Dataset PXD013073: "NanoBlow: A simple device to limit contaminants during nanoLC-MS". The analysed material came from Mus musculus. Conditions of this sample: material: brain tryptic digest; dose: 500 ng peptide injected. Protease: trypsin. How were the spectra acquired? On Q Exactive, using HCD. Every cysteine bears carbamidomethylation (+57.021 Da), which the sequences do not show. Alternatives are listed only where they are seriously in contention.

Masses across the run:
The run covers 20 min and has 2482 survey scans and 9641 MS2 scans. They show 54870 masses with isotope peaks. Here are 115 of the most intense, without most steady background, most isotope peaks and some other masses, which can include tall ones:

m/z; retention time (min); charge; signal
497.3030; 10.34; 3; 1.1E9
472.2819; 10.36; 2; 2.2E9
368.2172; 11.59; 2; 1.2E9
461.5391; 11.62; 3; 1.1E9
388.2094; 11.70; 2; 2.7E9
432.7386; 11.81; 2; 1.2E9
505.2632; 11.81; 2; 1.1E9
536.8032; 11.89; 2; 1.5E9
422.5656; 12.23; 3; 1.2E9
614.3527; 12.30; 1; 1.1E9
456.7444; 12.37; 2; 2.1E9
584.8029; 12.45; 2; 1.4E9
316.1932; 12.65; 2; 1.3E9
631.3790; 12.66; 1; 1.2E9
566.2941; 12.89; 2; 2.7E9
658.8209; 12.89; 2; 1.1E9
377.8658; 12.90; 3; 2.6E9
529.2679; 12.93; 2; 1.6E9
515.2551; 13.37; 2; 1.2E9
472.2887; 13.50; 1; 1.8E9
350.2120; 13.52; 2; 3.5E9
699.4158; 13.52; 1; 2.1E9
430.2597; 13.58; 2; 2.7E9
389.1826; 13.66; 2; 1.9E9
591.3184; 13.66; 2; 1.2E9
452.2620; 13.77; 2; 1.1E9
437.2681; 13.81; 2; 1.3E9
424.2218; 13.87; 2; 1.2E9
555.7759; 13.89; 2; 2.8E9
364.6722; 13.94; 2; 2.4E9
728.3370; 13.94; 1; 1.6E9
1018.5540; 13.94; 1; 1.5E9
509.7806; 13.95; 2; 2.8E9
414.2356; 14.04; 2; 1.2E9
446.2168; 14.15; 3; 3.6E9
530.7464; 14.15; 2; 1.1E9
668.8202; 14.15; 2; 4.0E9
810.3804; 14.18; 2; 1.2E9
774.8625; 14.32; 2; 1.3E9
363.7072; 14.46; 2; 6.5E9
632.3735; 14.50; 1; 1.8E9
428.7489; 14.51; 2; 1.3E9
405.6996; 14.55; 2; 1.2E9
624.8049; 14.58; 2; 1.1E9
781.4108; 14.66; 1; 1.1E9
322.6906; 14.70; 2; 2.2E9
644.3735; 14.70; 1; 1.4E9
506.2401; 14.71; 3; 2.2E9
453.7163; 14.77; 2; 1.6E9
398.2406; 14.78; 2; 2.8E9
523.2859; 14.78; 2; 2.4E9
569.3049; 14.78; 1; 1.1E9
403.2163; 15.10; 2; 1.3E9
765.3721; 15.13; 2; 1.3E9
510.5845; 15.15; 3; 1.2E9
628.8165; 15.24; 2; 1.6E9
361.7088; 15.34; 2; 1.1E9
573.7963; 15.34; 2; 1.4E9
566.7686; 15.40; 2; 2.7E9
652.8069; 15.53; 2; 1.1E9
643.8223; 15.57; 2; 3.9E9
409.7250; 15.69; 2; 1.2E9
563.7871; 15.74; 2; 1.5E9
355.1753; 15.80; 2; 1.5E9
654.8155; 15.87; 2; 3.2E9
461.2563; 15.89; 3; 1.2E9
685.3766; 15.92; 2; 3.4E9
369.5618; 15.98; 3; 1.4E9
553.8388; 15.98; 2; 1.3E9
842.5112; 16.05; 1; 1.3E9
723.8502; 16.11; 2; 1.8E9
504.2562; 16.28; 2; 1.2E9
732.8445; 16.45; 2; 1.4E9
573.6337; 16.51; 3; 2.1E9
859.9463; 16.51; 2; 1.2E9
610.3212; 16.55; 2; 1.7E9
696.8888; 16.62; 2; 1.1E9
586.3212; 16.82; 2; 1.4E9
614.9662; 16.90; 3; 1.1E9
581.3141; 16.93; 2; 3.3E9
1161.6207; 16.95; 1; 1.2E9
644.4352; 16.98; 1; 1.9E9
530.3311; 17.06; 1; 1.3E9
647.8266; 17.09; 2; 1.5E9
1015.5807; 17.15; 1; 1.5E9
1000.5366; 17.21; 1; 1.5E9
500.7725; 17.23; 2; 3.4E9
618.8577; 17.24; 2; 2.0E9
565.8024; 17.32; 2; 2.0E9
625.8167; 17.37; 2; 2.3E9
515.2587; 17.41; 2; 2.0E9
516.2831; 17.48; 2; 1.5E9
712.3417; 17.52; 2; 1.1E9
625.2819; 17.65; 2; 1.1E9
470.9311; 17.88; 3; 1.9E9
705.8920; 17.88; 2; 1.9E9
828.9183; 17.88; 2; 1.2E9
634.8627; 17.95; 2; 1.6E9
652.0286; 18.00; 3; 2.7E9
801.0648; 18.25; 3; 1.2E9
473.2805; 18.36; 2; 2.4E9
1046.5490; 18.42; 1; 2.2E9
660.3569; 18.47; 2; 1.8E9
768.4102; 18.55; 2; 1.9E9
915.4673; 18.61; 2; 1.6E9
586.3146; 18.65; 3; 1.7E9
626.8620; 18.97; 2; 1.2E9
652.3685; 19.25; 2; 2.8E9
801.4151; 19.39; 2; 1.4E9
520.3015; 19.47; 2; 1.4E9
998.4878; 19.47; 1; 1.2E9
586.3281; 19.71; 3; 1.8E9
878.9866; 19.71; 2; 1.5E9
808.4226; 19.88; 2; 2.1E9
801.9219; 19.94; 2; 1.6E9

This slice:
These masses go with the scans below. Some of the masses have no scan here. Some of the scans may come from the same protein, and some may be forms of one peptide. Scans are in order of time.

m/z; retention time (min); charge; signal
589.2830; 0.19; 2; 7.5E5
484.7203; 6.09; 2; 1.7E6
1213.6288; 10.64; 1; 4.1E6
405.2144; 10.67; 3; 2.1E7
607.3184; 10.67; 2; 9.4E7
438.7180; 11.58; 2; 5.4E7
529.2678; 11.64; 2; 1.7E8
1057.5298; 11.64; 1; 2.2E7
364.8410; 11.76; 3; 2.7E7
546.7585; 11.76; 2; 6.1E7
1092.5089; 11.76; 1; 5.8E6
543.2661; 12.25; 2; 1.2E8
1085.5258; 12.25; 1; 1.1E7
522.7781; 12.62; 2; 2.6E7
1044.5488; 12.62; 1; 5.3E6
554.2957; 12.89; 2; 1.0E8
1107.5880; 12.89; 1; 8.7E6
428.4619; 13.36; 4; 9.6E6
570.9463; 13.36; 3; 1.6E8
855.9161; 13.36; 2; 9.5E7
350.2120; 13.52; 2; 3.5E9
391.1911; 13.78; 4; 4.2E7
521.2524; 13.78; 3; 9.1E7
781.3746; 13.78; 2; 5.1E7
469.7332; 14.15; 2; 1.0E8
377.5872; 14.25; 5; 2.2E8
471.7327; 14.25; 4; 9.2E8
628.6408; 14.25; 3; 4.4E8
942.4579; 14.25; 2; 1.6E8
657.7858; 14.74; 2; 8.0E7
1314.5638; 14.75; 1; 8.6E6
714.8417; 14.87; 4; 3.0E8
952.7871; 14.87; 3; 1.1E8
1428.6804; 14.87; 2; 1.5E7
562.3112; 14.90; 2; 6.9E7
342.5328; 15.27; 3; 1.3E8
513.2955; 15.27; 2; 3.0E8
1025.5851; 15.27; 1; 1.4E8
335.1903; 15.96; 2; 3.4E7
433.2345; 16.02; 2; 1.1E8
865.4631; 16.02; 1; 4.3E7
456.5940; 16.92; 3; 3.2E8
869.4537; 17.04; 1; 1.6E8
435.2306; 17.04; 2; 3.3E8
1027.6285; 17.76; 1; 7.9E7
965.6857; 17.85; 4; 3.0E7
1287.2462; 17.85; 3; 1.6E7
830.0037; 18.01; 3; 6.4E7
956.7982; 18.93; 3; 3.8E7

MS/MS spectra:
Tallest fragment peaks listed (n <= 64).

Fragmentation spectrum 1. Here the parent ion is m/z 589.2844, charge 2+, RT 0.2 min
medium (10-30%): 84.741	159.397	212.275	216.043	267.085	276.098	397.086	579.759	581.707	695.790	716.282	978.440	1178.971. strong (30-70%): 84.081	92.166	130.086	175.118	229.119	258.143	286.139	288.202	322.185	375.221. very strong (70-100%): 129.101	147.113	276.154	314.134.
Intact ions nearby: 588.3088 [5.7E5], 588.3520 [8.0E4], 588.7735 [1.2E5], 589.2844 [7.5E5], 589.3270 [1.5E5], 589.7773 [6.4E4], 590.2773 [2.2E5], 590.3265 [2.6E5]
Top hit: none found

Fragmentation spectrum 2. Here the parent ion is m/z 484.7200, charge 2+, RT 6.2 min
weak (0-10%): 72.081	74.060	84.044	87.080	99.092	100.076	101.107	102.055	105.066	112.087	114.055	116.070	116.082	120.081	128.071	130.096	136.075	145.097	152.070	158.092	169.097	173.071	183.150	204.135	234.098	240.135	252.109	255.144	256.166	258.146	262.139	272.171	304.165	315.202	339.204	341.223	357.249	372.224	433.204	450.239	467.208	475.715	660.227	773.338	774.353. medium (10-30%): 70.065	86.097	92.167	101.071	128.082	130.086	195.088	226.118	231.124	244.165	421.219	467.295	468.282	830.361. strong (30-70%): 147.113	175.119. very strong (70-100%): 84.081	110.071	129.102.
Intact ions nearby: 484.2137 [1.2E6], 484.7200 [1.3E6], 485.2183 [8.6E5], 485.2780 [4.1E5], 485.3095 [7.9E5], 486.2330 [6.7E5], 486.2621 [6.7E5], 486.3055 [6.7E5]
Top hit: HGGPADEER selected as M+1 (moderate, 75%); HGGFEHER (very low, 15%)
The evidence is split between these peptides.
Source protein: Superoxide dismutase [Cu-Zn] (Sod1, P08228), if the peptide is right
Fragment matches (best match): y1 (175.119), y2 (304.165), y3 (433.204), y7 (773.338), y8 (830.361), b2 (195.088), b3 (252.109), y1-NH3 (158.092), b3-H2O (234.098), int GPA (226.118), Imm-P (70.065), Imm-E-H2O (84.044), Imm-E (102.055), Imm-H (110.071), Imm-R-NH3 (112.087)

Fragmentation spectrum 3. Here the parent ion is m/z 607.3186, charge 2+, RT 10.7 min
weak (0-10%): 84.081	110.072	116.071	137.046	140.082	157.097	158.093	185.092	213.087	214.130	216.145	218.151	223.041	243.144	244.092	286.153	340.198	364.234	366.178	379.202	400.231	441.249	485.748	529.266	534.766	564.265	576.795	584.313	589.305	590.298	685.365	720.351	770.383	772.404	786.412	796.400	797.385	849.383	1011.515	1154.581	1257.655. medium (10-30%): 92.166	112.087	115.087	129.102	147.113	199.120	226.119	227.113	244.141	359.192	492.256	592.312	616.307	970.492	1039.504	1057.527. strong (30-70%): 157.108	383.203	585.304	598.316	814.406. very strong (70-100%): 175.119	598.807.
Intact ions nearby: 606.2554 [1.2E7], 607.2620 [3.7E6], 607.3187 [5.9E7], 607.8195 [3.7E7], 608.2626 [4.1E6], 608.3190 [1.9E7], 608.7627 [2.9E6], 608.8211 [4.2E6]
Top hit: RSPTSSPTPQR (very high, 99%)
Source protein: Dynamin-1 (Dnm1, P39053)
Fragment matches: y1 (175.119), y3 (400.231), y6 (685.365), y7 (772.404), y9 (970.492), y9^2 (485.748), y10 (1057.527), b2 (244.141), b5 (529.266), b6 (616.307), b8 (814.406), b10 (1039.504), y1-H2O (157.108), y1-NH3 (158.093), y2-NH3 (286.153), y3-NH3 (383.203), b2-NH3 (227.113), b8-H2O (796.400), b8-NH3 (797.385), a2 (216.145), a8 (786.412), a10 (1011.515), precursor-H2O^2 (598.316), precursor-NH3^2 (598.807), int SP-CO (157.097), int SP (185.092), int PQ (226.119), Imm-R-NH3 (112.087)

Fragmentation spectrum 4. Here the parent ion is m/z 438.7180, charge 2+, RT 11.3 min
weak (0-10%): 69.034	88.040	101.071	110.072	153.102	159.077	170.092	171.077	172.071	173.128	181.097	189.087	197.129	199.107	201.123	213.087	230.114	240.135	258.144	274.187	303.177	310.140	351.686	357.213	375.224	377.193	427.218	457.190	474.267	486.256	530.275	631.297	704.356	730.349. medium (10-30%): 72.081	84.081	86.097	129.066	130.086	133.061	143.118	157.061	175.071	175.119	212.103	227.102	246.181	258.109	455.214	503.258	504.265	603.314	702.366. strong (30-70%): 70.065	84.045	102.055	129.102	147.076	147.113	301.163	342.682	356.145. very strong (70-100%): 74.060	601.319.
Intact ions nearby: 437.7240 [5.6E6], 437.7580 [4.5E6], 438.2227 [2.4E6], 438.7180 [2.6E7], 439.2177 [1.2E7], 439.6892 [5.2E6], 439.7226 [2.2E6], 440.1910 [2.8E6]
Top hit: SSTPEEVK (very high, 99%)
Source protein: Cofilin-1 (Cfl1, P18760)
Fragment matches: y1 (147.113), y2 (246.181), y3 (375.224), y4 (504.265), y5 (601.319), y5^2 (301.163), y6 (702.366), y6^2 (351.686), b2 (175.071), y1-H2O (129.102), y1-NH3 (130.086), y3-H2O (357.213), y4-H2O (486.256), y6-H2O^2 (342.682), b2-H2O (157.061), b3-H2O (258.109), a2 (147.076), int ST-H2O (171.077), int TP-H2O (181.097), int ST (189.087), int TP (199.107), int PE (227.102), int PEE (356.145), int PEEV (455.214), int TPEE (457.190), Imm-P (70.065), Imm-V (72.081), Imm-T (74.060), Imm-E-H2O (84.045), Imm-K-NH3 (84.081), Imm-E (102.055)

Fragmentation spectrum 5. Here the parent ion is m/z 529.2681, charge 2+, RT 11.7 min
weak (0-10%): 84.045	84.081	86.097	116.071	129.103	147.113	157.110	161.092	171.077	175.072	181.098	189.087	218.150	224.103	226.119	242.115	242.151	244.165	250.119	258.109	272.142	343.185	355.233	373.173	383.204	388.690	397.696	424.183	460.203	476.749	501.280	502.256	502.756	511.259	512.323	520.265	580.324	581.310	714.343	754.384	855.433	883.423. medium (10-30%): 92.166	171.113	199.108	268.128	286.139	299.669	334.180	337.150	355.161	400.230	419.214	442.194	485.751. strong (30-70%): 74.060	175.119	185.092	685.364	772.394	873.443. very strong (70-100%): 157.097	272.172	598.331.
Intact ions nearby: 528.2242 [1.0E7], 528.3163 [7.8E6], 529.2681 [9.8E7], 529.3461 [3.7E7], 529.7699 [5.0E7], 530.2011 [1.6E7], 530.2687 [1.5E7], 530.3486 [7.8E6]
Relative to scan 3, the neutral mass is about 156.10 Da lighter. Recurring here: scan 3's y1, y3, y6, y7 and y9^2. Shifted by that mass: that scan's b5 to 373.173 (b4 here), b6 to 460.203 (b5 here), b10 to 883.423 (b9 here).
Top hit: SPTSSPTPQR (very high, 99%)
Source protein: Dynamin-1 (Dnm1, P39053)
Fragment matches: y1 (175.119), y3 (400.230), y4 (501.280), y5 (598.331), y5^2 (299.669), y6 (685.364), y6^2 (343.185), y7 (772.394), y8 (873.443), y9^2 (485.751), b2 (185.092), b3 (286.139), b4 (373.173), b5 (460.203), b9 (883.423), y1-H2O (157.110), y3-NH3 (383.204), y5-H2O (580.324), y5-NH3 (581.310), y6-H2O^2 (334.180), y7-H2O (754.384), y8-H2O (855.433), y9-H2O^2 (476.749), b3-H2O (268.128), b4-H2O (355.161), b5-H2O (442.194), a2 (157.097), precursor-H2O^2 (520.265), int TS-CO (161.092), int TS-H2O (171.077), int PT-CO (171.113), int SS (175.072), int PT-H2O (181.098), int TS (189.087), int PT (199.108), int PQ (226.119), Imm-T (74.060), Imm-Q-NH3 (84.045)

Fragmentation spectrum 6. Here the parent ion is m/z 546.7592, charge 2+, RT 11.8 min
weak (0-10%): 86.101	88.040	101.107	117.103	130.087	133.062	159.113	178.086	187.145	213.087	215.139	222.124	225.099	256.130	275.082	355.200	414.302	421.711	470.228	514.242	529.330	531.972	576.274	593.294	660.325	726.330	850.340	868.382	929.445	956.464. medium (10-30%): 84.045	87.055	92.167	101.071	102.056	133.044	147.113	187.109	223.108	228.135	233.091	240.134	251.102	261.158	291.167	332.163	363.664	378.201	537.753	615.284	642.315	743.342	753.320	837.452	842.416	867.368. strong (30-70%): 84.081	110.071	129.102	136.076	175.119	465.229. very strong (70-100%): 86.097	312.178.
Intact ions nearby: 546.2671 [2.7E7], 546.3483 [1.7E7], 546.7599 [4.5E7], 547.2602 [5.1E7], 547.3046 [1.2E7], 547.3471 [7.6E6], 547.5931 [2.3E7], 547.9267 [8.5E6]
Top hit: YSVQTSDHR (very high, 99%)
Source protein: Fascin (Fscn1, Q61553)
Fragment matches: y1 (175.119), y2 (312.178), y4 (514.242), y5 (615.284), y6 (743.342), y7 (842.416), y7^2 (421.711), y8 (929.445), y8^2 (465.229), b2 (251.102), y6-NH3^2 (363.664), b2-H2O (233.091), b3-H2O (332.163), a2 (223.108), precursor-H2O^2 (537.753), Imm-Q-NH3 (84.045), Imm-D (88.040), Imm-Q (101.071), Imm-H (110.071), Imm-Y (136.076)

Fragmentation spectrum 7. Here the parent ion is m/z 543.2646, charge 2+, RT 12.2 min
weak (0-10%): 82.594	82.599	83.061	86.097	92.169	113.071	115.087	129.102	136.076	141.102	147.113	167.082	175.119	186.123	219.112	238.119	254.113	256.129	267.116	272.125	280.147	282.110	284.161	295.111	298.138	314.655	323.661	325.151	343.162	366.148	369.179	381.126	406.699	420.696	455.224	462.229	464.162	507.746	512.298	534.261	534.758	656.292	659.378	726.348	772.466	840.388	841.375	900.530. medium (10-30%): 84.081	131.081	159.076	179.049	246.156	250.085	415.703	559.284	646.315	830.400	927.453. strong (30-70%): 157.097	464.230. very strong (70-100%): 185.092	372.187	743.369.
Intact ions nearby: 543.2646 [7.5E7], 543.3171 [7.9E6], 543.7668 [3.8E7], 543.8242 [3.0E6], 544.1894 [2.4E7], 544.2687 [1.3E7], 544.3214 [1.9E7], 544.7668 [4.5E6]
Top hit: ASPSPSPSEAR (very high, 99%)
Source protein: Proline-rich transmembrane protein 2 (Prrt2, E9PUL5)
Fragment matches: y1 (175.119), y2 (246.156), y4 (462.229), y5 (559.284), y5^2 (280.147), y6 (646.315), y6^2 (323.661), y7 (743.369), y7^2 (372.187), y8 (830.400), y8^2 (415.703), y9 (927.453), y9^2 (464.230), y10^2 (507.746), b2 (159.076), b3 (256.129), b4 (343.162), y6-H2O^2 (314.655), y7-NH3 (726.348), y8-H2O^2 (406.699), y9-H2O^2 (455.224), b3-H2O (238.119), b4-H2O (325.151), a2 (131.081), precursor-H2O^2 (534.261), int SP-CO (157.097), int SP-H2O (167.082), int SP (185.092), int SPS-H2O (254.113), int SPS (272.125), int SPSP (369.179), precursor-H2O^2 M+1 (534.758)

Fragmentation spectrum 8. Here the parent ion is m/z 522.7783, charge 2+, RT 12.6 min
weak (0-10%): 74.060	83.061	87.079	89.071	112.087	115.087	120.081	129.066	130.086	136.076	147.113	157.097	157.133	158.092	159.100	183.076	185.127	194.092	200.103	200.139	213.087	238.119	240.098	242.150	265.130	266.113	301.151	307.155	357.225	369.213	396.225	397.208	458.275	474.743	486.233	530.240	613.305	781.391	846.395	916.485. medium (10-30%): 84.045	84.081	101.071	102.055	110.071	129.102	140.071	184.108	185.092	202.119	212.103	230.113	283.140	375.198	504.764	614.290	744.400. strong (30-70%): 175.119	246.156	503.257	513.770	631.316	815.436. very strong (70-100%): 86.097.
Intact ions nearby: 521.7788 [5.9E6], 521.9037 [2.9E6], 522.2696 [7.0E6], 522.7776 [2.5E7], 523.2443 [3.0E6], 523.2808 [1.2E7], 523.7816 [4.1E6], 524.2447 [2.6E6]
Top hit: QTALQQEAR (very high, 99%)
Source protein: Neuronal pentraxin receptor (Nptxr, Q99J85)
Fragment matches: y1 (175.119), y2 (246.156), y3 (375.198), y4 (503.257), y5 (631.316), y6 (744.400), y7 (815.436), y8 (916.485), b2 (230.113), b3 (301.151), y1-NH3 (158.092), y4-NH3 (486.233), y5-H2O (613.305), y5-NH3 (614.290), y5-H2O^2 (307.155), b2-H2O (212.103), b2-NH3 (213.087), b3-H2O (283.140), b4-H2O (396.225), b4-NH3 (397.208), b7-H2O (781.391), a1 (101.071), a2 (202.119), precursor-H2O^2 (513.770), int AL-CO (157.133), int AL (185.127), int LQ (242.150), Imm-T (74.060), Imm-E-H2O (84.045), Imm-L/I (86.097), Imm-E (102.055), Imm-R-NH3 (112.087)

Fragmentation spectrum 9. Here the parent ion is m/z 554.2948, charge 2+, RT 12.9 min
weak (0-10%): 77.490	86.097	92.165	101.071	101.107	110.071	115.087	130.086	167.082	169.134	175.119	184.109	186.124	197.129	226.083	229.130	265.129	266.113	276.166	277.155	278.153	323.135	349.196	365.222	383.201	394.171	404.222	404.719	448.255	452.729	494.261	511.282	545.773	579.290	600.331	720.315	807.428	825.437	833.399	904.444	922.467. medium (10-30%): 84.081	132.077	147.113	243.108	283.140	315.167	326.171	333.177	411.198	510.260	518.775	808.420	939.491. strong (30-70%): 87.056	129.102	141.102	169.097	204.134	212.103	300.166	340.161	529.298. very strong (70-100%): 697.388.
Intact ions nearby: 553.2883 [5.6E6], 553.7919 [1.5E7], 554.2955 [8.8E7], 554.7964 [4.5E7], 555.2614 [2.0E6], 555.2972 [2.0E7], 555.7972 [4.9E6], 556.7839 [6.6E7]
Top hit: APNQPAPVEGK (very high, 99%)
Source protein: Reticulon-1 (Rtn1, Q8K0T0)
Fragment matches: y1 (147.113), y2 (204.134), y3 (333.177), y5 (529.298), y6 (600.331), y7 (697.388), y7^2 (349.196), y9 (939.491), y10^2 (518.775), b2 (169.097), b3 (283.140), b4 (411.198), b6 (579.290), b9 (904.444), y1-H2O (129.102), y1-NH3 (130.086), y2-H2O (186.124), y3-H2O (315.167), y5-H2O (511.282), y8-H2O (807.428), y8-NH3 (808.420), y8-H2O^2 (404.222), y9-NH3 (922.467), y10-NH3^2 (510.260), b3-H2O (265.129), b3-NH3 (266.113), b4-NH3 (394.171), a2 (141.102), a4 (383.201), int PV-CO (169.134), int PN-CO (184.109), int PV (197.129), int PN (212.103), int NQ (243.108), int PVE (326.171), int PNQ (340.161), int PAPVE (494.261), Imm-K-NH3 (84.081), Imm-N (87.056), Imm-Q (101.071), Imm-K (101.107)

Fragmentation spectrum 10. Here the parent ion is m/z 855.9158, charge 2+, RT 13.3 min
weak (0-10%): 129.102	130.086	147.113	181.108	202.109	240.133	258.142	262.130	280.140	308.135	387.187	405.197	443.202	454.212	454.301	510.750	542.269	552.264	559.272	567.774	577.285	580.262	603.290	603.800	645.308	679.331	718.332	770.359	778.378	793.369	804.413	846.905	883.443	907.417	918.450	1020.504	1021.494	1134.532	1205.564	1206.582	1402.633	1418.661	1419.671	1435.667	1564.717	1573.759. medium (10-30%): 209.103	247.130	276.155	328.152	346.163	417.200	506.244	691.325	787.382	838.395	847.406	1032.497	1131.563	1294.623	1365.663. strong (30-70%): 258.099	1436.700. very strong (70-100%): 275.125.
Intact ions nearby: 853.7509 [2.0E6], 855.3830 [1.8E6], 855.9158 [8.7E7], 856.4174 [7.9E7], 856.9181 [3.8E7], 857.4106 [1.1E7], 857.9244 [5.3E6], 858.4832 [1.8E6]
Top hit: HHAAYVNNLNATEEK (very high, 99%)
Source protein: Superoxide dismutase [Mn], mitochondrial (Sod2, P09671)
Fragment matches: y1 (147.113), y2 (276.155), y3 (405.197), y4 (506.244), y5 (577.285), y6 (691.325), y7 (804.413), y8 (918.450), y9 (1032.497), y10 (1131.563), y11 (1294.623), y12 (1365.663), y13 (1436.700), y14 (1573.759), y14^2 (787.382), b2 (275.125), b3 (346.163), b4 (417.200), b5 (580.262), b6 (679.331), b7 (793.369), b8 (907.417), b8^2 (454.212), b9 (1020.504), b9^2 (510.750), b10 (1134.532), b10^2 (567.774), b11^2 (603.290), b13 (1435.667), b13^2 (718.332), b14 (1564.717), y1-H2O (129.102), y1-NH3 (130.086), y2-H2O (258.142), y3-H2O (387.187), y5-H2O (559.272), y13-NH3 (1419.671), y14-H2O^2 (778.378), b3-H2O (328.152), b12-NH3^2 (645.308), a2 (247.130), a5 (552.264), precursor-H2O^2 (846.905), precursor-NH3^2 (847.406), int HA-CO (181.108), int HA (209.103), int HAA (280.140), int HAAY (443.202)

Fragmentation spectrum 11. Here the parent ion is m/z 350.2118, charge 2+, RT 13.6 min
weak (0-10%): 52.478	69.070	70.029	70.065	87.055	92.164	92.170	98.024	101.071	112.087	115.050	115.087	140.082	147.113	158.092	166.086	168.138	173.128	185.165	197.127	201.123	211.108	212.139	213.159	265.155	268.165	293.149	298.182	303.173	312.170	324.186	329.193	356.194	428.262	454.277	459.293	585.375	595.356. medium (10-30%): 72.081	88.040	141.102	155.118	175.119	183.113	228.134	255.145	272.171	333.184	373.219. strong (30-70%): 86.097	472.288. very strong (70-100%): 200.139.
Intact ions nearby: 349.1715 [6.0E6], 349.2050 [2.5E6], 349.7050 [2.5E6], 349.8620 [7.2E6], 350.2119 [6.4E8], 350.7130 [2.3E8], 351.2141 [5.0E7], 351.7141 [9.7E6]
Top hit: unassigned

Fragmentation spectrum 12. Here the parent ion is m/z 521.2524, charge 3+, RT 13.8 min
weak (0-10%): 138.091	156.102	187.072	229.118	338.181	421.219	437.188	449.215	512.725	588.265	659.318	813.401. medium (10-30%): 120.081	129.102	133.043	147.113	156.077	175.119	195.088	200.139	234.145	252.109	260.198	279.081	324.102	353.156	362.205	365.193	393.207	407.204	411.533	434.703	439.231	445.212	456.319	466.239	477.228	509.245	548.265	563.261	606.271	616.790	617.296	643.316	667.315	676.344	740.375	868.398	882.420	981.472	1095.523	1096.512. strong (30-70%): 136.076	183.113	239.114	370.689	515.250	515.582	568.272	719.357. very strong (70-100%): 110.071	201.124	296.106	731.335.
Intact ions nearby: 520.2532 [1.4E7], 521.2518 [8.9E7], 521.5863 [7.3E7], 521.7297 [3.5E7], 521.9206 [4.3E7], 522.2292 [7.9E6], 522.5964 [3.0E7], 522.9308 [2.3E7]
Top hit: EVTHNIHYETYR (very high, 99%)
Source protein: Neuronal-specific septin-3 (Septin3, Q9Z1S5)
Fragment matches: y1 (175.119), y2 (338.181), y3 (439.231), y4 (568.272), y5 (731.335), y6 (868.398), y6^2 (434.703), y7 (981.472), y8 (1095.523), y8^2 (548.265), y9^2 (616.790), y9^3 (411.533), y10^2 (667.315), y10^3 (445.212), b2 (229.118), y3-H2O (421.219), b4-H2O (449.215), b5-H2O (563.261), b6-H2O (676.344), b7-H2O (813.401), b7-H2O^2 (407.204), a2 (201.124), precursor-H2O^3 (515.250), precursor-NH3^3 (515.582), int TH (239.114), int HN (252.109), int THN (353.156), int HNI (365.193), int THNI (466.239), Imm-H (110.071), Imm-Y (136.076), y9^2 M+1 (617.296)

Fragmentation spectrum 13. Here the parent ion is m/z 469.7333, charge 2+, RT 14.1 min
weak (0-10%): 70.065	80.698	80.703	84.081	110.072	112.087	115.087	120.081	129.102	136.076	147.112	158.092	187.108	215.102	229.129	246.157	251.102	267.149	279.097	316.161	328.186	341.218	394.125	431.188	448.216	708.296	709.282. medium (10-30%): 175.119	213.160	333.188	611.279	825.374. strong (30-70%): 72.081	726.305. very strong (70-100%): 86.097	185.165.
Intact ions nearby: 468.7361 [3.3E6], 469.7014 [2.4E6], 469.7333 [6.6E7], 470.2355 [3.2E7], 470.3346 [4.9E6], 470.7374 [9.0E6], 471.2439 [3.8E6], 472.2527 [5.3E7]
Top hit: LVDYDSAR (very high, 99%)
Source protein: Myc box-dependent-interacting protein 1 (Bin1, O08539) (or a close relative)
Fragment matches: y1 (175.119), y2 (246.157), y3 (333.188), y4 (448.216), y5 (611.279), y6 (726.305), y7 (825.374), b2 (213.160), b3 (328.186), y1-NH3 (158.092), y2-NH3 (229.129), y3-NH3 (316.161), y4-NH3 (431.188), y6-H2O (708.296), y6-NH3 (709.282), a2 (185.165), int VD-CO (187.108), int VD (215.102), int DY-CO (251.102), int DY (279.097), int DYD (394.125), Imm-V (72.081), Imm-L/I (86.097), Imm-R-NH3 (112.087), Imm-Y (136.076)

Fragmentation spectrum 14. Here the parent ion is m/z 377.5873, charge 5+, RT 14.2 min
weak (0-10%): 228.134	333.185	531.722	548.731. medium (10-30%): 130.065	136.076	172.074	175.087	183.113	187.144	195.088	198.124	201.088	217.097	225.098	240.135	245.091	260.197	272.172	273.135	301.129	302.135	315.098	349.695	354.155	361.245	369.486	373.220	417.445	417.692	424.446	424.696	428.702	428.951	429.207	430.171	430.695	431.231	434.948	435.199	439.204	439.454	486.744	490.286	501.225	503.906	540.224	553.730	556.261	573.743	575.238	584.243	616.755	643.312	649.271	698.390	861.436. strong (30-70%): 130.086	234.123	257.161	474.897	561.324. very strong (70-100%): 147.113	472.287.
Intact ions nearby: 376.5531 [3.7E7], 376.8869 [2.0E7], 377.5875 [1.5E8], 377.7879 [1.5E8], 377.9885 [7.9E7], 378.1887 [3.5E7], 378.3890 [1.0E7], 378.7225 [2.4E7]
Top hit: LNFSHGTHEYHAETIK (very high, 99%)
Source protein: Pyruvate kinase PKM (Pkm, P52480)
Fragment matches: y1 (147.113), y2 (260.197), y3 (361.245), y4 (490.286), y5 (561.324), y6 (698.390), y6^2 (349.695), y7^2 (431.231), y11^2 (643.312), y11^3 (429.207), y12^3 (474.897), y13^3 (503.906), b2 (228.134), y1-NH3 (130.086), y8-H2O^2 (486.744), b8-NH3^2 (439.204), int AET (302.135), int HEY (430.171), Imm-Y (136.076)

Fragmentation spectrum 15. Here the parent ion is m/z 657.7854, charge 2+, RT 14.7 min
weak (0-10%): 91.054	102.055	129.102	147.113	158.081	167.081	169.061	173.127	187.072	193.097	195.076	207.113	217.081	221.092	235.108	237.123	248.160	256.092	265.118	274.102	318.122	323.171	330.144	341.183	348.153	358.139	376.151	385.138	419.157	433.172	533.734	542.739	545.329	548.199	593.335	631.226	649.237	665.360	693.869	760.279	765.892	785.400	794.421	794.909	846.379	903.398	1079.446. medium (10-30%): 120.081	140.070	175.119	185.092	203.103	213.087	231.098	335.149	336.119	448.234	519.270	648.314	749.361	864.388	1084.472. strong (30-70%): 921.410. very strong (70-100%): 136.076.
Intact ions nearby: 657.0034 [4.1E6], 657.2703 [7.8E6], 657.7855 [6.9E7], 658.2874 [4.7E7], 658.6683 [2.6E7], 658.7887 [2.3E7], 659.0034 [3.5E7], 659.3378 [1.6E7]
Top hit: ETYGDTEAICR (very high, 99%)
Source protein: Plasma membrane calcium-transporting ATPase 2 (Atp2b2, Q9R0K7)
Fragment matches: y1 (175.119), y2 (335.149), y3 (448.234), y4 (519.270), y5 (648.314), y6 (749.361), y7 (864.388), y8 (921.410), y9 (1084.472), y9^2 (542.739), b2 (231.098), y2-NH3 (318.122), y7-H2O (846.379), y8-H2O (903.398), y9-H2O^2 (533.734), b2-H2O (213.087), b3-H2O (376.151), b4-H2O (433.172), b5-H2O (548.199), a1 (102.055), a2 (203.103), int YG-CO (193.097), int DT (217.081), int YG (221.092), int TY-CO (237.123), int GDT-H2O (256.092), int TY (265.118), int GDT (274.102), int YGD (336.119), Imm-Y (136.076)

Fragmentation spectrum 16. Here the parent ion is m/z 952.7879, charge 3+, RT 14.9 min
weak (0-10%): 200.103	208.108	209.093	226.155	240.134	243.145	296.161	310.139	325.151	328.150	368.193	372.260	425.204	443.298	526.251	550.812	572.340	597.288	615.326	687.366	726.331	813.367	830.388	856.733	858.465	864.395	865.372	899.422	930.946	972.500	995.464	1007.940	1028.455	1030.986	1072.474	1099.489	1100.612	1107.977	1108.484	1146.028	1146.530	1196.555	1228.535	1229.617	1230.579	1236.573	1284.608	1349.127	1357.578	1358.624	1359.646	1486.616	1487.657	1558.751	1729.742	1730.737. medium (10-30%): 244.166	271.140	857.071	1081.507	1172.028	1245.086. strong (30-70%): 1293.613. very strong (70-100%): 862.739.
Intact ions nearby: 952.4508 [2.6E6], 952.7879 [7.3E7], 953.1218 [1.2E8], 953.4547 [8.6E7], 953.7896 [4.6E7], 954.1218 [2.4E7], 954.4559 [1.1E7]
Top hit: AAQPPTETAESSQAEEEKDAVDEAKPK (very high, 99%)
Source protein: Neuromodulin (Gap43, P06837)
Fragment matches: y2 (244.166), y3 (372.260), y4 (443.298), y5 (572.340), y6 (687.366), y9 (972.500), y11^2 (615.326), y14 (1558.751), y17^2 (930.946), y18^2 (995.464), y19^2 (1030.986), y20^2 (1081.507), y21^2 (1146.028), y22^2 (1196.555), y23^2 (1245.086), y24^2 (1293.613), y24^3 (862.739), b3 (271.140), b4 (368.193), y2-H2O (226.155), y23-NH3^2 (1236.573), y24-H2O^2 (1284.608), y25-NH3^2 (1349.127), a3 (243.145), int AQ (200.103), int PPT (296.161), int PTE-H2O (310.139), int PTE (328.150), int PPTE (425.204), int PPTET (526.251), int PPTETA (597.288), y21^2 M+1 (1146.530)

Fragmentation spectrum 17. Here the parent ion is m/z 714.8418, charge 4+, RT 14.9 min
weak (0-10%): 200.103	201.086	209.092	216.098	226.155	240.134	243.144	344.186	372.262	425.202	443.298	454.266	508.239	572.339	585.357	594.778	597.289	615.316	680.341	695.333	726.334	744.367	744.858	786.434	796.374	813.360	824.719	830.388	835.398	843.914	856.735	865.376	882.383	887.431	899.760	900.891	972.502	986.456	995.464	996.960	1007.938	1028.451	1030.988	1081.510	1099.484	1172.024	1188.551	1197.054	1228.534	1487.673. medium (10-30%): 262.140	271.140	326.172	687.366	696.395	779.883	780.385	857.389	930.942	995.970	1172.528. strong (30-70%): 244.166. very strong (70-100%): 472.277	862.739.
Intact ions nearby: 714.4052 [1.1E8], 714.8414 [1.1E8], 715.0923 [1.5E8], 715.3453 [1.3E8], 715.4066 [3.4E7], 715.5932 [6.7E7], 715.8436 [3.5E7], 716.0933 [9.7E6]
Same neutral mass as scan 16, at another charge and at about the same time. Recurring here: scan 16's y6, y9, y11^2, y17^2, y18^2, y19^2, y20^2 and y24^3.
Top hit: AAQPPTETAESSQAEEEKDAVDEAKPK (very high, 99%)
Source protein: Neuromodulin (Gap43, P06837)
Fragment matches: y2 (244.166), y3 (372.262), y4 (443.298), y5 (572.339), y6 (687.366), y6^2 (344.186), y7 (786.434), y9 (972.502), y11^2 (615.316), y13^2 (744.367), y14^2 (779.883), y15^2 (843.914), y16^2 (887.431), y17^2 (930.942), y18^2 (995.464), y19^2 (1030.988), y20^2 (1081.510), y23^3 (830.388), y24^3 (862.739), b3 (271.140), b7 (695.333), b8 (796.374), y2-H2O (226.155), y15-NH3^2 (835.398), y18-H2O^2 (986.456), a3 (243.144), int AQ (200.103), int AE (201.086), int SQ (216.098), int PPTE (425.202), int PPTETA (597.289), y14^2 M+1 (780.385), y18^2 M+1 (995.970)

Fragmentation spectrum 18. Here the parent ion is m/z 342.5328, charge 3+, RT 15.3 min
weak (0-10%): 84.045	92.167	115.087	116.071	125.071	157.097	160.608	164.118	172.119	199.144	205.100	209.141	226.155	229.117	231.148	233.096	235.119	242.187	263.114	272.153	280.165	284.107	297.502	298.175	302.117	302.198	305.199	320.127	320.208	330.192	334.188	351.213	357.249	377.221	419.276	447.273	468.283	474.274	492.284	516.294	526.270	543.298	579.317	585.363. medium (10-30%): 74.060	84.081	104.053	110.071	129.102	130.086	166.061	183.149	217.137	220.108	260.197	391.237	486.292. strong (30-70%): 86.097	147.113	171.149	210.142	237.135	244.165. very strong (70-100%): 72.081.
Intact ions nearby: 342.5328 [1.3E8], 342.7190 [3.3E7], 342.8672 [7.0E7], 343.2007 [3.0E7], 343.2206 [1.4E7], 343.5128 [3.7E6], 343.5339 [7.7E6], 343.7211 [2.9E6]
Top hit: VHPISTMIK (very high, 99%)
Source protein: L-lactate dehydrogenase A chain (Ldha, P06151)
Fragment matches: y1 (147.113), y1^2 (74.060), y2 (260.197), y3 (391.237), y4 (492.284), y5 (579.317), b2 (237.135), b3 (334.188), b4 (447.273), y1-H2O (129.102), y1-NH3 (130.086), y2-H2O (242.187), y4-H2O (474.274), b5-H2O (516.294), a2 (209.141), a4 (419.276), int TM-CO (205.100), int TM (233.096), int HP (235.119), int PIS-H2O (280.165), int PIS (298.175), int STM-H2O (302.117), int STM (320.127), Imm-V (72.081), Imm-K-NH3 (84.081), Imm-L/I (86.097), Imm-M (104.053), Imm-H (110.071)

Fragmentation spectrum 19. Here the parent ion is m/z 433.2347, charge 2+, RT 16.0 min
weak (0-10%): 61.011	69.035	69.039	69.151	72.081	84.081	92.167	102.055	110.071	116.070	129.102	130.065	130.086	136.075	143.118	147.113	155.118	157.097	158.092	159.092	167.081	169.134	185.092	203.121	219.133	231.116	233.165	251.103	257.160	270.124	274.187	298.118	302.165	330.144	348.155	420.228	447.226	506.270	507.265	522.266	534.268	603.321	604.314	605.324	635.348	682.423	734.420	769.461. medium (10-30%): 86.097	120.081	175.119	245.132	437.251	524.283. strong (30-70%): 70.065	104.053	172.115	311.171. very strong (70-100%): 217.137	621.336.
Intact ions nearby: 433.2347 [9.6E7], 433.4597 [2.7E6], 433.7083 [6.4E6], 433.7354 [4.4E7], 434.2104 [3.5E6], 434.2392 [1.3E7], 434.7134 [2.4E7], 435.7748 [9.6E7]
Top hit: MLPSYVR (very high, 99%)
Source protein: Hexokinase-1 (Hk1, P17710)
Fragment matches: y1 (175.119), y2 (274.187), y3 (437.251), y4 (524.283), y5 (621.336), y5^2 (311.171), y6 (734.420), b2 (245.132), y1-NH3 (158.092), y2-NH3 (257.160), y3-NH3 (420.228), y4-H2O (506.270), y5-H2O (603.321), y5-NH3 (604.314), y5-H2O^2 (302.165), a2 (217.137), int PS-CO (157.097), int PS-H2O (167.081), int PS (185.092), int SY (251.103), int PSY-H2O (330.144), int PSY (348.155), int PSYV (447.226), Imm-P (70.065), Imm-V (72.081), Imm-L/I (86.097), Imm-M (104.053), Imm-Y (136.075)

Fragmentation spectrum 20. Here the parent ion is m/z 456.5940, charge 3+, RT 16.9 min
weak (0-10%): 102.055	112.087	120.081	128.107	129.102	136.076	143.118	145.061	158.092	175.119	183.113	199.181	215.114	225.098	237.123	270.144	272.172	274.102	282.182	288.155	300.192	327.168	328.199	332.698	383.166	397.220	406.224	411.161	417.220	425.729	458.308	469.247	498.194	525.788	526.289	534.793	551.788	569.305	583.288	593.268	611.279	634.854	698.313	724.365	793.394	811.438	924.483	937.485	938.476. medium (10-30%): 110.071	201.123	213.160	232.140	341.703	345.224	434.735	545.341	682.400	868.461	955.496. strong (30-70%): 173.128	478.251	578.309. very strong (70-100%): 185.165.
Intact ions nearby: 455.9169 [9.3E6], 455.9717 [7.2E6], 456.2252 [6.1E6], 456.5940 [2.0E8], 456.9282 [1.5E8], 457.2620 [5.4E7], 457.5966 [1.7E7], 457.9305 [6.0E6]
Top hit: VISLSGEHSIIGR (very high, 99%)
Source protein: Superoxide dismutase [Cu-Zn] (Sod1, P08228)
Fragment matches: y1 (175.119), y2 (232.140), y3 (345.224), y4 (458.308), y5 (545.341), y6 (682.400), y6^2 (341.703), y7 (811.438), y7^2 (406.224), y8 (868.461), y8^2 (434.735), y9 (955.496), y9^2 (478.251), y10^2 (534.793), y11^2 (578.309), y12^2 (634.854), b2 (213.160), b3 (300.192), y1-NH3 (158.092), y2-NH3 (215.114), y3-NH3 (328.199), y6-H2O^2 (332.698), y7-H2O^2 (397.220), y8-H2O^2 (425.729), y9-H2O (937.485), y9-NH3 (938.476), y9-H2O^2 (469.247), y10-H2O^2 (525.788), y11-H2O^2 (569.305), b3-H2O (282.182), a2 (185.165), int SG (145.061), int IS-CO (173.128), int IS-H2O (183.113), int IS (201.123), int HS (225.098), int SLS-H2O (270.144), int SGE (274.102), int SLS (288.155), int SGEH (411.161), Imm-E (102.055), Imm-H (110.071), Imm-R-NH3 (112.087), y10-H2O^2 M+1 (526.289)

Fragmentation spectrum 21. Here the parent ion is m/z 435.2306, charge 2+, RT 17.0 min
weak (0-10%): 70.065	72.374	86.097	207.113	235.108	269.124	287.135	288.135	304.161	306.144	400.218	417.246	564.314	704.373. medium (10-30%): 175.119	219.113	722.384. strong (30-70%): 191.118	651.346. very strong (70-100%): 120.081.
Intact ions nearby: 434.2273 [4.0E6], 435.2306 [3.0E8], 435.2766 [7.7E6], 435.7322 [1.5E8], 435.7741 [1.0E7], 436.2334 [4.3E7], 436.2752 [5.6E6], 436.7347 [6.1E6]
Top hit: FASFIER (very high, 99%)
Source protein: Neurofilament light polypeptide (Nefl, P08551)
Fragment matches: y1 (175.119), y2 (304.161), y3 (417.246), y4 (564.314), y5 (651.346), y6 (722.384), b2 (219.113), b3 (306.144), y2-NH3 (287.135), y3-NH3 (400.218), y6-H2O (704.373), b3-H2O (288.135), a2 (191.118), int SF-CO (207.113), int SF (235.108), Imm-L/I (86.097), Imm-F (120.081)

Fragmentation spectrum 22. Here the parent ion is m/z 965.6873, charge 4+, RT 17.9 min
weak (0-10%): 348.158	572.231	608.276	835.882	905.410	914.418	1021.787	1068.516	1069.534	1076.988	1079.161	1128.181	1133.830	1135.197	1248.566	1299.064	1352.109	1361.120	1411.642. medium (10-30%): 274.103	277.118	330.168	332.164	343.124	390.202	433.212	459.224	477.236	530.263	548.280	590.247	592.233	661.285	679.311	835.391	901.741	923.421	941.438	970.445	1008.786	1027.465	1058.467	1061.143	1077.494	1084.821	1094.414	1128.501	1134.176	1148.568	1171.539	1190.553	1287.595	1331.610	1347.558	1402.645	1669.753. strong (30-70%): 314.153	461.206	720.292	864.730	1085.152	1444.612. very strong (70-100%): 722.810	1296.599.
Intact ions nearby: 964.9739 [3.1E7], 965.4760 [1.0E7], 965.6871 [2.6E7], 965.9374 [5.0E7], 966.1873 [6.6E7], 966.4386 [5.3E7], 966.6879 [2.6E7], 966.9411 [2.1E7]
Top hit: MSLEFATGDSTQPN(deam)GGLSHTGTPKPPGVQMDQPCCR (high, 85%)
Source protein: Endophilin-A1 (Sh3gl2, Q62420)
Fragment matches: y4 (592.233), y5 (720.292), y8 (1094.414), y11 (1347.558), y12 (1444.612), y12^2 (722.810), y14 (1669.753), y14^2 (835.391), y16^2 (914.418), y19^2 (1076.988), y22^2 (1190.553), y24^2 (1296.599), y24^3 (864.730), y29^3 (1027.465), y30^3 (1061.143), y31^3 (1084.821), b3 (332.164), b4 (461.206), b5 (608.276), b6 (679.311), y16-H2O^2 (905.410), y24-H2O^2 (1287.595), y25-NH3^2 (1352.109), b3-H2O (314.153), b25-NH3^2 (1248.566), a4 (433.212), int TGD (274.103), int EF (277.118), int SLE (330.168), int EFA (348.158), int LEF (390.202), int SLEF (477.236), y19^2 M+1 (1077.494), y31^3 M+1 (1085.152)

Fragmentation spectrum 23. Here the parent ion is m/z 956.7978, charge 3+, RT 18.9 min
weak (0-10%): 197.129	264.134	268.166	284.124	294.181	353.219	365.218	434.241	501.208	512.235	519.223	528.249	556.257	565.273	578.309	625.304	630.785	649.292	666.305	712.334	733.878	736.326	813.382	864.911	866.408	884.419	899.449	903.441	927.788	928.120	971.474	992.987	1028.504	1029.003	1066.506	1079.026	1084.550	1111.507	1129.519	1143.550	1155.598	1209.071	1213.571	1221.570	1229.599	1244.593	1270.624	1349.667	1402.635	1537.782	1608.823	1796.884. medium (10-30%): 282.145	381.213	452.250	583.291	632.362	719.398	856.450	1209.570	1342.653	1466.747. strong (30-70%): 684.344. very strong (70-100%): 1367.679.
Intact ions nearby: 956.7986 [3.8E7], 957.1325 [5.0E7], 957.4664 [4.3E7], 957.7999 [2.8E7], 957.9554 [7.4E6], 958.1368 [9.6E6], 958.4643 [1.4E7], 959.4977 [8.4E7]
Top hit: SPPVAMETASTGMAAVPDALDHSPSSTLK (very high, 98%)
Source protein: Reticulon-1 (Rtn1, Q8K0T0)
Fragment matches: y6 (632.362), y7 (719.398), y8 (856.450), y9 (971.474), y11 (1155.598), y11^2 (578.309), y12 (1270.624), y13 (1367.679), y13^2 (684.344), y14 (1466.747), y14^2 (733.878), y15 (1537.782), y16 (1608.823), y18 (1796.884), y20^2 (992.987), y21^2 (1028.504), y22^2 (1079.026), y23^2 (1143.550), y24^2 (1209.071), y25^2 (1244.593), y27^2 (1342.653), y28^3 (927.788), b3 (282.145), b4 (381.213), b5 (452.250), b6 (583.291), b7 (712.334), b8 (813.382), b9 (884.419), b12 (1129.519), b15 (1402.635), y13-H2O (1349.667), b3-H2O (264.134), b5-H2O (434.241), b9-H2O (866.408), b12-H2O (1111.507), a4 (353.219), int PV (197.129), int PVA (268.166), int PDA (284.124), int PPV (294.181), int PPVA (365.218), int PDALD (512.235), int PVAME (528.249), int PPVAME (625.304), int PDALDH (649.292), y28^3 M+1 (928.120), y21^2 M+1 (1029.003), y24^2 M+1 (1209.570)

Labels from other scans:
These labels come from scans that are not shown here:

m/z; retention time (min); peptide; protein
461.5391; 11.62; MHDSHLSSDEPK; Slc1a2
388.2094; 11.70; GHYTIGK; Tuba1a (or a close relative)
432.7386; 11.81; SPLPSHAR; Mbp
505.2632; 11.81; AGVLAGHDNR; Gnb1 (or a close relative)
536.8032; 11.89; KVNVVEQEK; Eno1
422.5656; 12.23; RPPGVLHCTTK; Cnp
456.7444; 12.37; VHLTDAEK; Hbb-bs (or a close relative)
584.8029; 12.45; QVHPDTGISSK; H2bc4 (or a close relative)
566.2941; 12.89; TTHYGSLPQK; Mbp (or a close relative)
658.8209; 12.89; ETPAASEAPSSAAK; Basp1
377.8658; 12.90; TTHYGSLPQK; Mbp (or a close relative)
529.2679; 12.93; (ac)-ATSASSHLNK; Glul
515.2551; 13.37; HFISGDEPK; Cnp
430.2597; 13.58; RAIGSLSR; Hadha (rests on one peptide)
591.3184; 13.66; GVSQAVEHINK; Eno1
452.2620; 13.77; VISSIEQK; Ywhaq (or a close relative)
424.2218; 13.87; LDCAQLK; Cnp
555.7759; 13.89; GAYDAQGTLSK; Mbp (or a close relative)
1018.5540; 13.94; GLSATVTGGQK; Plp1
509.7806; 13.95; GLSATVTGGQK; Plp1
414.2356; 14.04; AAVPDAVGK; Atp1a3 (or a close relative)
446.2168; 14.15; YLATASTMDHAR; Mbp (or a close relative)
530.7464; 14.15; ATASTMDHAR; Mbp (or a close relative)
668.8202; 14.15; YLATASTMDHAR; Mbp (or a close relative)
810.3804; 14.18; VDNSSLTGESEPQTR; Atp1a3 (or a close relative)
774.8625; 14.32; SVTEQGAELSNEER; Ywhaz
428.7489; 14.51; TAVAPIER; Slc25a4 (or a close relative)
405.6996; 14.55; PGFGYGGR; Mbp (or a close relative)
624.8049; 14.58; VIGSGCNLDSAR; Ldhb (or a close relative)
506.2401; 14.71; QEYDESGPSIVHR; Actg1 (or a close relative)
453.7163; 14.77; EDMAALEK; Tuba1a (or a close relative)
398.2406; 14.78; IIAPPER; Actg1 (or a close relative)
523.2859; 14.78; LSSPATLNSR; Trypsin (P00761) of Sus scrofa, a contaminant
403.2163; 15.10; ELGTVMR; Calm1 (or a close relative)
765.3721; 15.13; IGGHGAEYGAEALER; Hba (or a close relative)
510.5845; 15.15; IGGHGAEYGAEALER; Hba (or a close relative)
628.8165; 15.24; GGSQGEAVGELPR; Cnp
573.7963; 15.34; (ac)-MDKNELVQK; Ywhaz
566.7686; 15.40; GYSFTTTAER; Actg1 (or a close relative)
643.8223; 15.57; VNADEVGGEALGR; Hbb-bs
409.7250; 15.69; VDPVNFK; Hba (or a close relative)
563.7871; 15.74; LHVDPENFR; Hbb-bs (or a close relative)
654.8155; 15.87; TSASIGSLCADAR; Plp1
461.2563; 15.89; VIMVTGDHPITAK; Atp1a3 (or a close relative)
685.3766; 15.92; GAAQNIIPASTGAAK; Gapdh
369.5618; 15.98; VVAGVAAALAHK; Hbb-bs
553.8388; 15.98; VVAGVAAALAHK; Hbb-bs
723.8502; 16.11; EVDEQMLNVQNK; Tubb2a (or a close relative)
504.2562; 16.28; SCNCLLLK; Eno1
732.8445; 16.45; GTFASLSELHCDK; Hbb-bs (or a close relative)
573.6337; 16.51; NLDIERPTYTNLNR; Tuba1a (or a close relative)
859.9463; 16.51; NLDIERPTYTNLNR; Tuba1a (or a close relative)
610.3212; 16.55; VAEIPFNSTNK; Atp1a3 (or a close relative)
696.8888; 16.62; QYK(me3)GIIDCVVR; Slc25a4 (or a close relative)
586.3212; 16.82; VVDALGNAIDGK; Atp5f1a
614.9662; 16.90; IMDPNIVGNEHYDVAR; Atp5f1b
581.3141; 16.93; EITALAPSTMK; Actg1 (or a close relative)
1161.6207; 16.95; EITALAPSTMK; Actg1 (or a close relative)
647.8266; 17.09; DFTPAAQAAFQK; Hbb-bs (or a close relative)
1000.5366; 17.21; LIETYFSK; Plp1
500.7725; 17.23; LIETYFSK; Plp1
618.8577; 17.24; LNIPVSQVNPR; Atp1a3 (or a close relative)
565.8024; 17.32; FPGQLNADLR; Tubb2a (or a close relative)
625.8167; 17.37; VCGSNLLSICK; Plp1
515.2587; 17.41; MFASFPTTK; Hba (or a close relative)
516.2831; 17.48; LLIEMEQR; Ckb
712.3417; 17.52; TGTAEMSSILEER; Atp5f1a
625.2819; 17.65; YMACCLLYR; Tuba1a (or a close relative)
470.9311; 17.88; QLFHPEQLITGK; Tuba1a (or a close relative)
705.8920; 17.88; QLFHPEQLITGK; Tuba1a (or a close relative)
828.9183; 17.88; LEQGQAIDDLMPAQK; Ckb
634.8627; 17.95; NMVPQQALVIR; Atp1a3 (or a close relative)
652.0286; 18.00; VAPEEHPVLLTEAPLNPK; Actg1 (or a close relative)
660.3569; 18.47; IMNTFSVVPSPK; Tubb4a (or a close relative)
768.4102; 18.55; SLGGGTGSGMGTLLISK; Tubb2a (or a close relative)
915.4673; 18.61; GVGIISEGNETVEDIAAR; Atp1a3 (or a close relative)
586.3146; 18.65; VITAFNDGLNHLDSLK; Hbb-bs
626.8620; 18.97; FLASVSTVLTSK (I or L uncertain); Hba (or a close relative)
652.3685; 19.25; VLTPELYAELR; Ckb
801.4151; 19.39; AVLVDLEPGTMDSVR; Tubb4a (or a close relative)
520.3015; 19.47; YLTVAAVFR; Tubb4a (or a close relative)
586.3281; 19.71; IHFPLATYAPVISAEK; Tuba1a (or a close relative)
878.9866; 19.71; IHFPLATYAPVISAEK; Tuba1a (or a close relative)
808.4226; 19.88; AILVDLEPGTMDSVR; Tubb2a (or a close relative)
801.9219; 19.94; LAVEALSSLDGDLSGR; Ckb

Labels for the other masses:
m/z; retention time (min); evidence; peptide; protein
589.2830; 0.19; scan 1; no label; -
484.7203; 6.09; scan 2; HGGPADEER selected as M+1 (uncertain); Sod1, if the peptide is right
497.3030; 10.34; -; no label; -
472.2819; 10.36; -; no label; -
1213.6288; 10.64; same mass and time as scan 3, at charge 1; RSPTSSPTPQR; Dnm1
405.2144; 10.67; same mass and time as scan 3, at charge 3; RSPTSSPTPQR; Dnm1
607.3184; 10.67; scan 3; RSPTSSPTPQR; Dnm1
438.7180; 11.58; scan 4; SSTPEEVK; Cfl1
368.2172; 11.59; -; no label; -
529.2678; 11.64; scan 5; SPTSSPTPQR; Dnm1
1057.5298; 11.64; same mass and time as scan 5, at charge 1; SPTSSPTPQR; Dnm1
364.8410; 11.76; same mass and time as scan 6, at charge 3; YSVQTSDHR; Fscn1
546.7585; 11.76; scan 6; YSVQTSDHR; Fscn1
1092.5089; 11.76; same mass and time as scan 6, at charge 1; YSVQTSDHR; Fscn1
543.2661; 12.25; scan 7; ASPSPSPSEAR; Prrt2
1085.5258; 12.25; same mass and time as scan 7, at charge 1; ASPSPSPSEAR; Prrt2
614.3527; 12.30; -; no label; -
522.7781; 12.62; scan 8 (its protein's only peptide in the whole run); QTALQQEAR; Nptxr (rests on one peptide)
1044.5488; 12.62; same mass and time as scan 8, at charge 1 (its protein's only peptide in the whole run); QTALQQEAR; Nptxr (rests on one peptide)
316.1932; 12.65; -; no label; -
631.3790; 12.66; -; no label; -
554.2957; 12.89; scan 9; APNQPAPVEGK; Rtn1
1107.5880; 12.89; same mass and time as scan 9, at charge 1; APNQPAPVEGK; Rtn1
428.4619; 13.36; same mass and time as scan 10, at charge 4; HHAAYVNNLNATEEK; Sod2
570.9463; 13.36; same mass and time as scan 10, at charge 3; HHAAYVNNLNATEEK; Sod2
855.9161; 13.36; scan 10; HHAAYVNNLNATEEK; Sod2
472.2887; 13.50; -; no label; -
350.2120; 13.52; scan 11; no label; -
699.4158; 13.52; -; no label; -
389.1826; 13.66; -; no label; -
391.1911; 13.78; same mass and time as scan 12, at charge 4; EVTHNIHYETYR; Septin3
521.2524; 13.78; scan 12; EVTHNIHYETYR; Septin3
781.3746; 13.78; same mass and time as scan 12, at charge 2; EVTHNIHYETYR; Septin3
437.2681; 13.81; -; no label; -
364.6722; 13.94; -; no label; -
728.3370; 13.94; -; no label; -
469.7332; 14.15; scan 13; LVDYDSAR; Bin1 (or a close relative)
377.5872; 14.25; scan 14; LNFSHGTHEYHAETIK; Pkm
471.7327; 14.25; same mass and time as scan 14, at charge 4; LNFSHGTHEYHAETIK; Pkm
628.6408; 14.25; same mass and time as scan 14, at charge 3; LNFSHGTHEYHAETIK; Pkm
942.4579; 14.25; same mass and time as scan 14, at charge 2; LNFSHGTHEYHAETIK; Pkm
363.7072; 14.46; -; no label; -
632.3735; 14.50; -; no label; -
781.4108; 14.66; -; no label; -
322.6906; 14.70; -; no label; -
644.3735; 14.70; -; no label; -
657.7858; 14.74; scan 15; ETYGDTEAICR; Atp2b2
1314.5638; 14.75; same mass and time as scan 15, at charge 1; ETYGDTEAICR; Atp2b2
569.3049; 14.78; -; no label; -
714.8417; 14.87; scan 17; AAQPPTETAESSQAEEEKDAVDEAKPK; Gap43
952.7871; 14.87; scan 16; AAQPPTETAESSQAEEEKDAVDEAKPK; Gap43
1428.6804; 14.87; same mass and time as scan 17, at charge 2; AAQPPTETAESSQAEEEKDAVDEAKPK; Gap43
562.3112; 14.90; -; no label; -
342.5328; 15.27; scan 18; VHPISTMIK; Ldha
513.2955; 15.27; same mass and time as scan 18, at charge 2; VHPISTMIK; Ldha
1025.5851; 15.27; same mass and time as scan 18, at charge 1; VHPISTMIK; Ldha
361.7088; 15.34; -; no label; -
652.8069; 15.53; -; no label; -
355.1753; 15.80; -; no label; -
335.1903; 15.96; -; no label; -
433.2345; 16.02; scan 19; MLPSYVR; Hk1
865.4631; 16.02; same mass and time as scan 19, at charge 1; MLPSYVR; Hk1
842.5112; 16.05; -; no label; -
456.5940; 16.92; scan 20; VISLSGEHSIIGR; Sod1
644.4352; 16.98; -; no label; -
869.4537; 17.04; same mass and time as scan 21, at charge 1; FASFIER; Nefl
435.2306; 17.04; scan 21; FASFIER; Nefl
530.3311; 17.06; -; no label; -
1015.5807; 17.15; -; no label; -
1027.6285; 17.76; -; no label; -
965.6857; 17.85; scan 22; MSLEFATGDSTQPN(deam)GGLSHTGTPKPPGVQMDQPCCR; Sh3gl2
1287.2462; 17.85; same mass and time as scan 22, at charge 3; MSLEFATGDSTQPN(deam)GGLSHTGTPKPPGVQMDQPCCR; Sh3gl2
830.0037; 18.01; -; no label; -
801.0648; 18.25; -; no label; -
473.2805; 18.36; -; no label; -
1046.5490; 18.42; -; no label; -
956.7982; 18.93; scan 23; SPPVAMETASTGMAAVPDALDHSPSSTLK; Rtn1
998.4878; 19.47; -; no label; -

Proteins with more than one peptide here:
- Scans 3 and 5: 2 peptides of Dynamin-1 (Dnm1, P39053). These scans cover residues 773-783 of its 867 residues.
- Scans 9 and 23: 2 peptides of Reticulon-1 (Rtn1, Q8K0T0). These scans cover residues 70-98 and 238-248 of its 780 residues.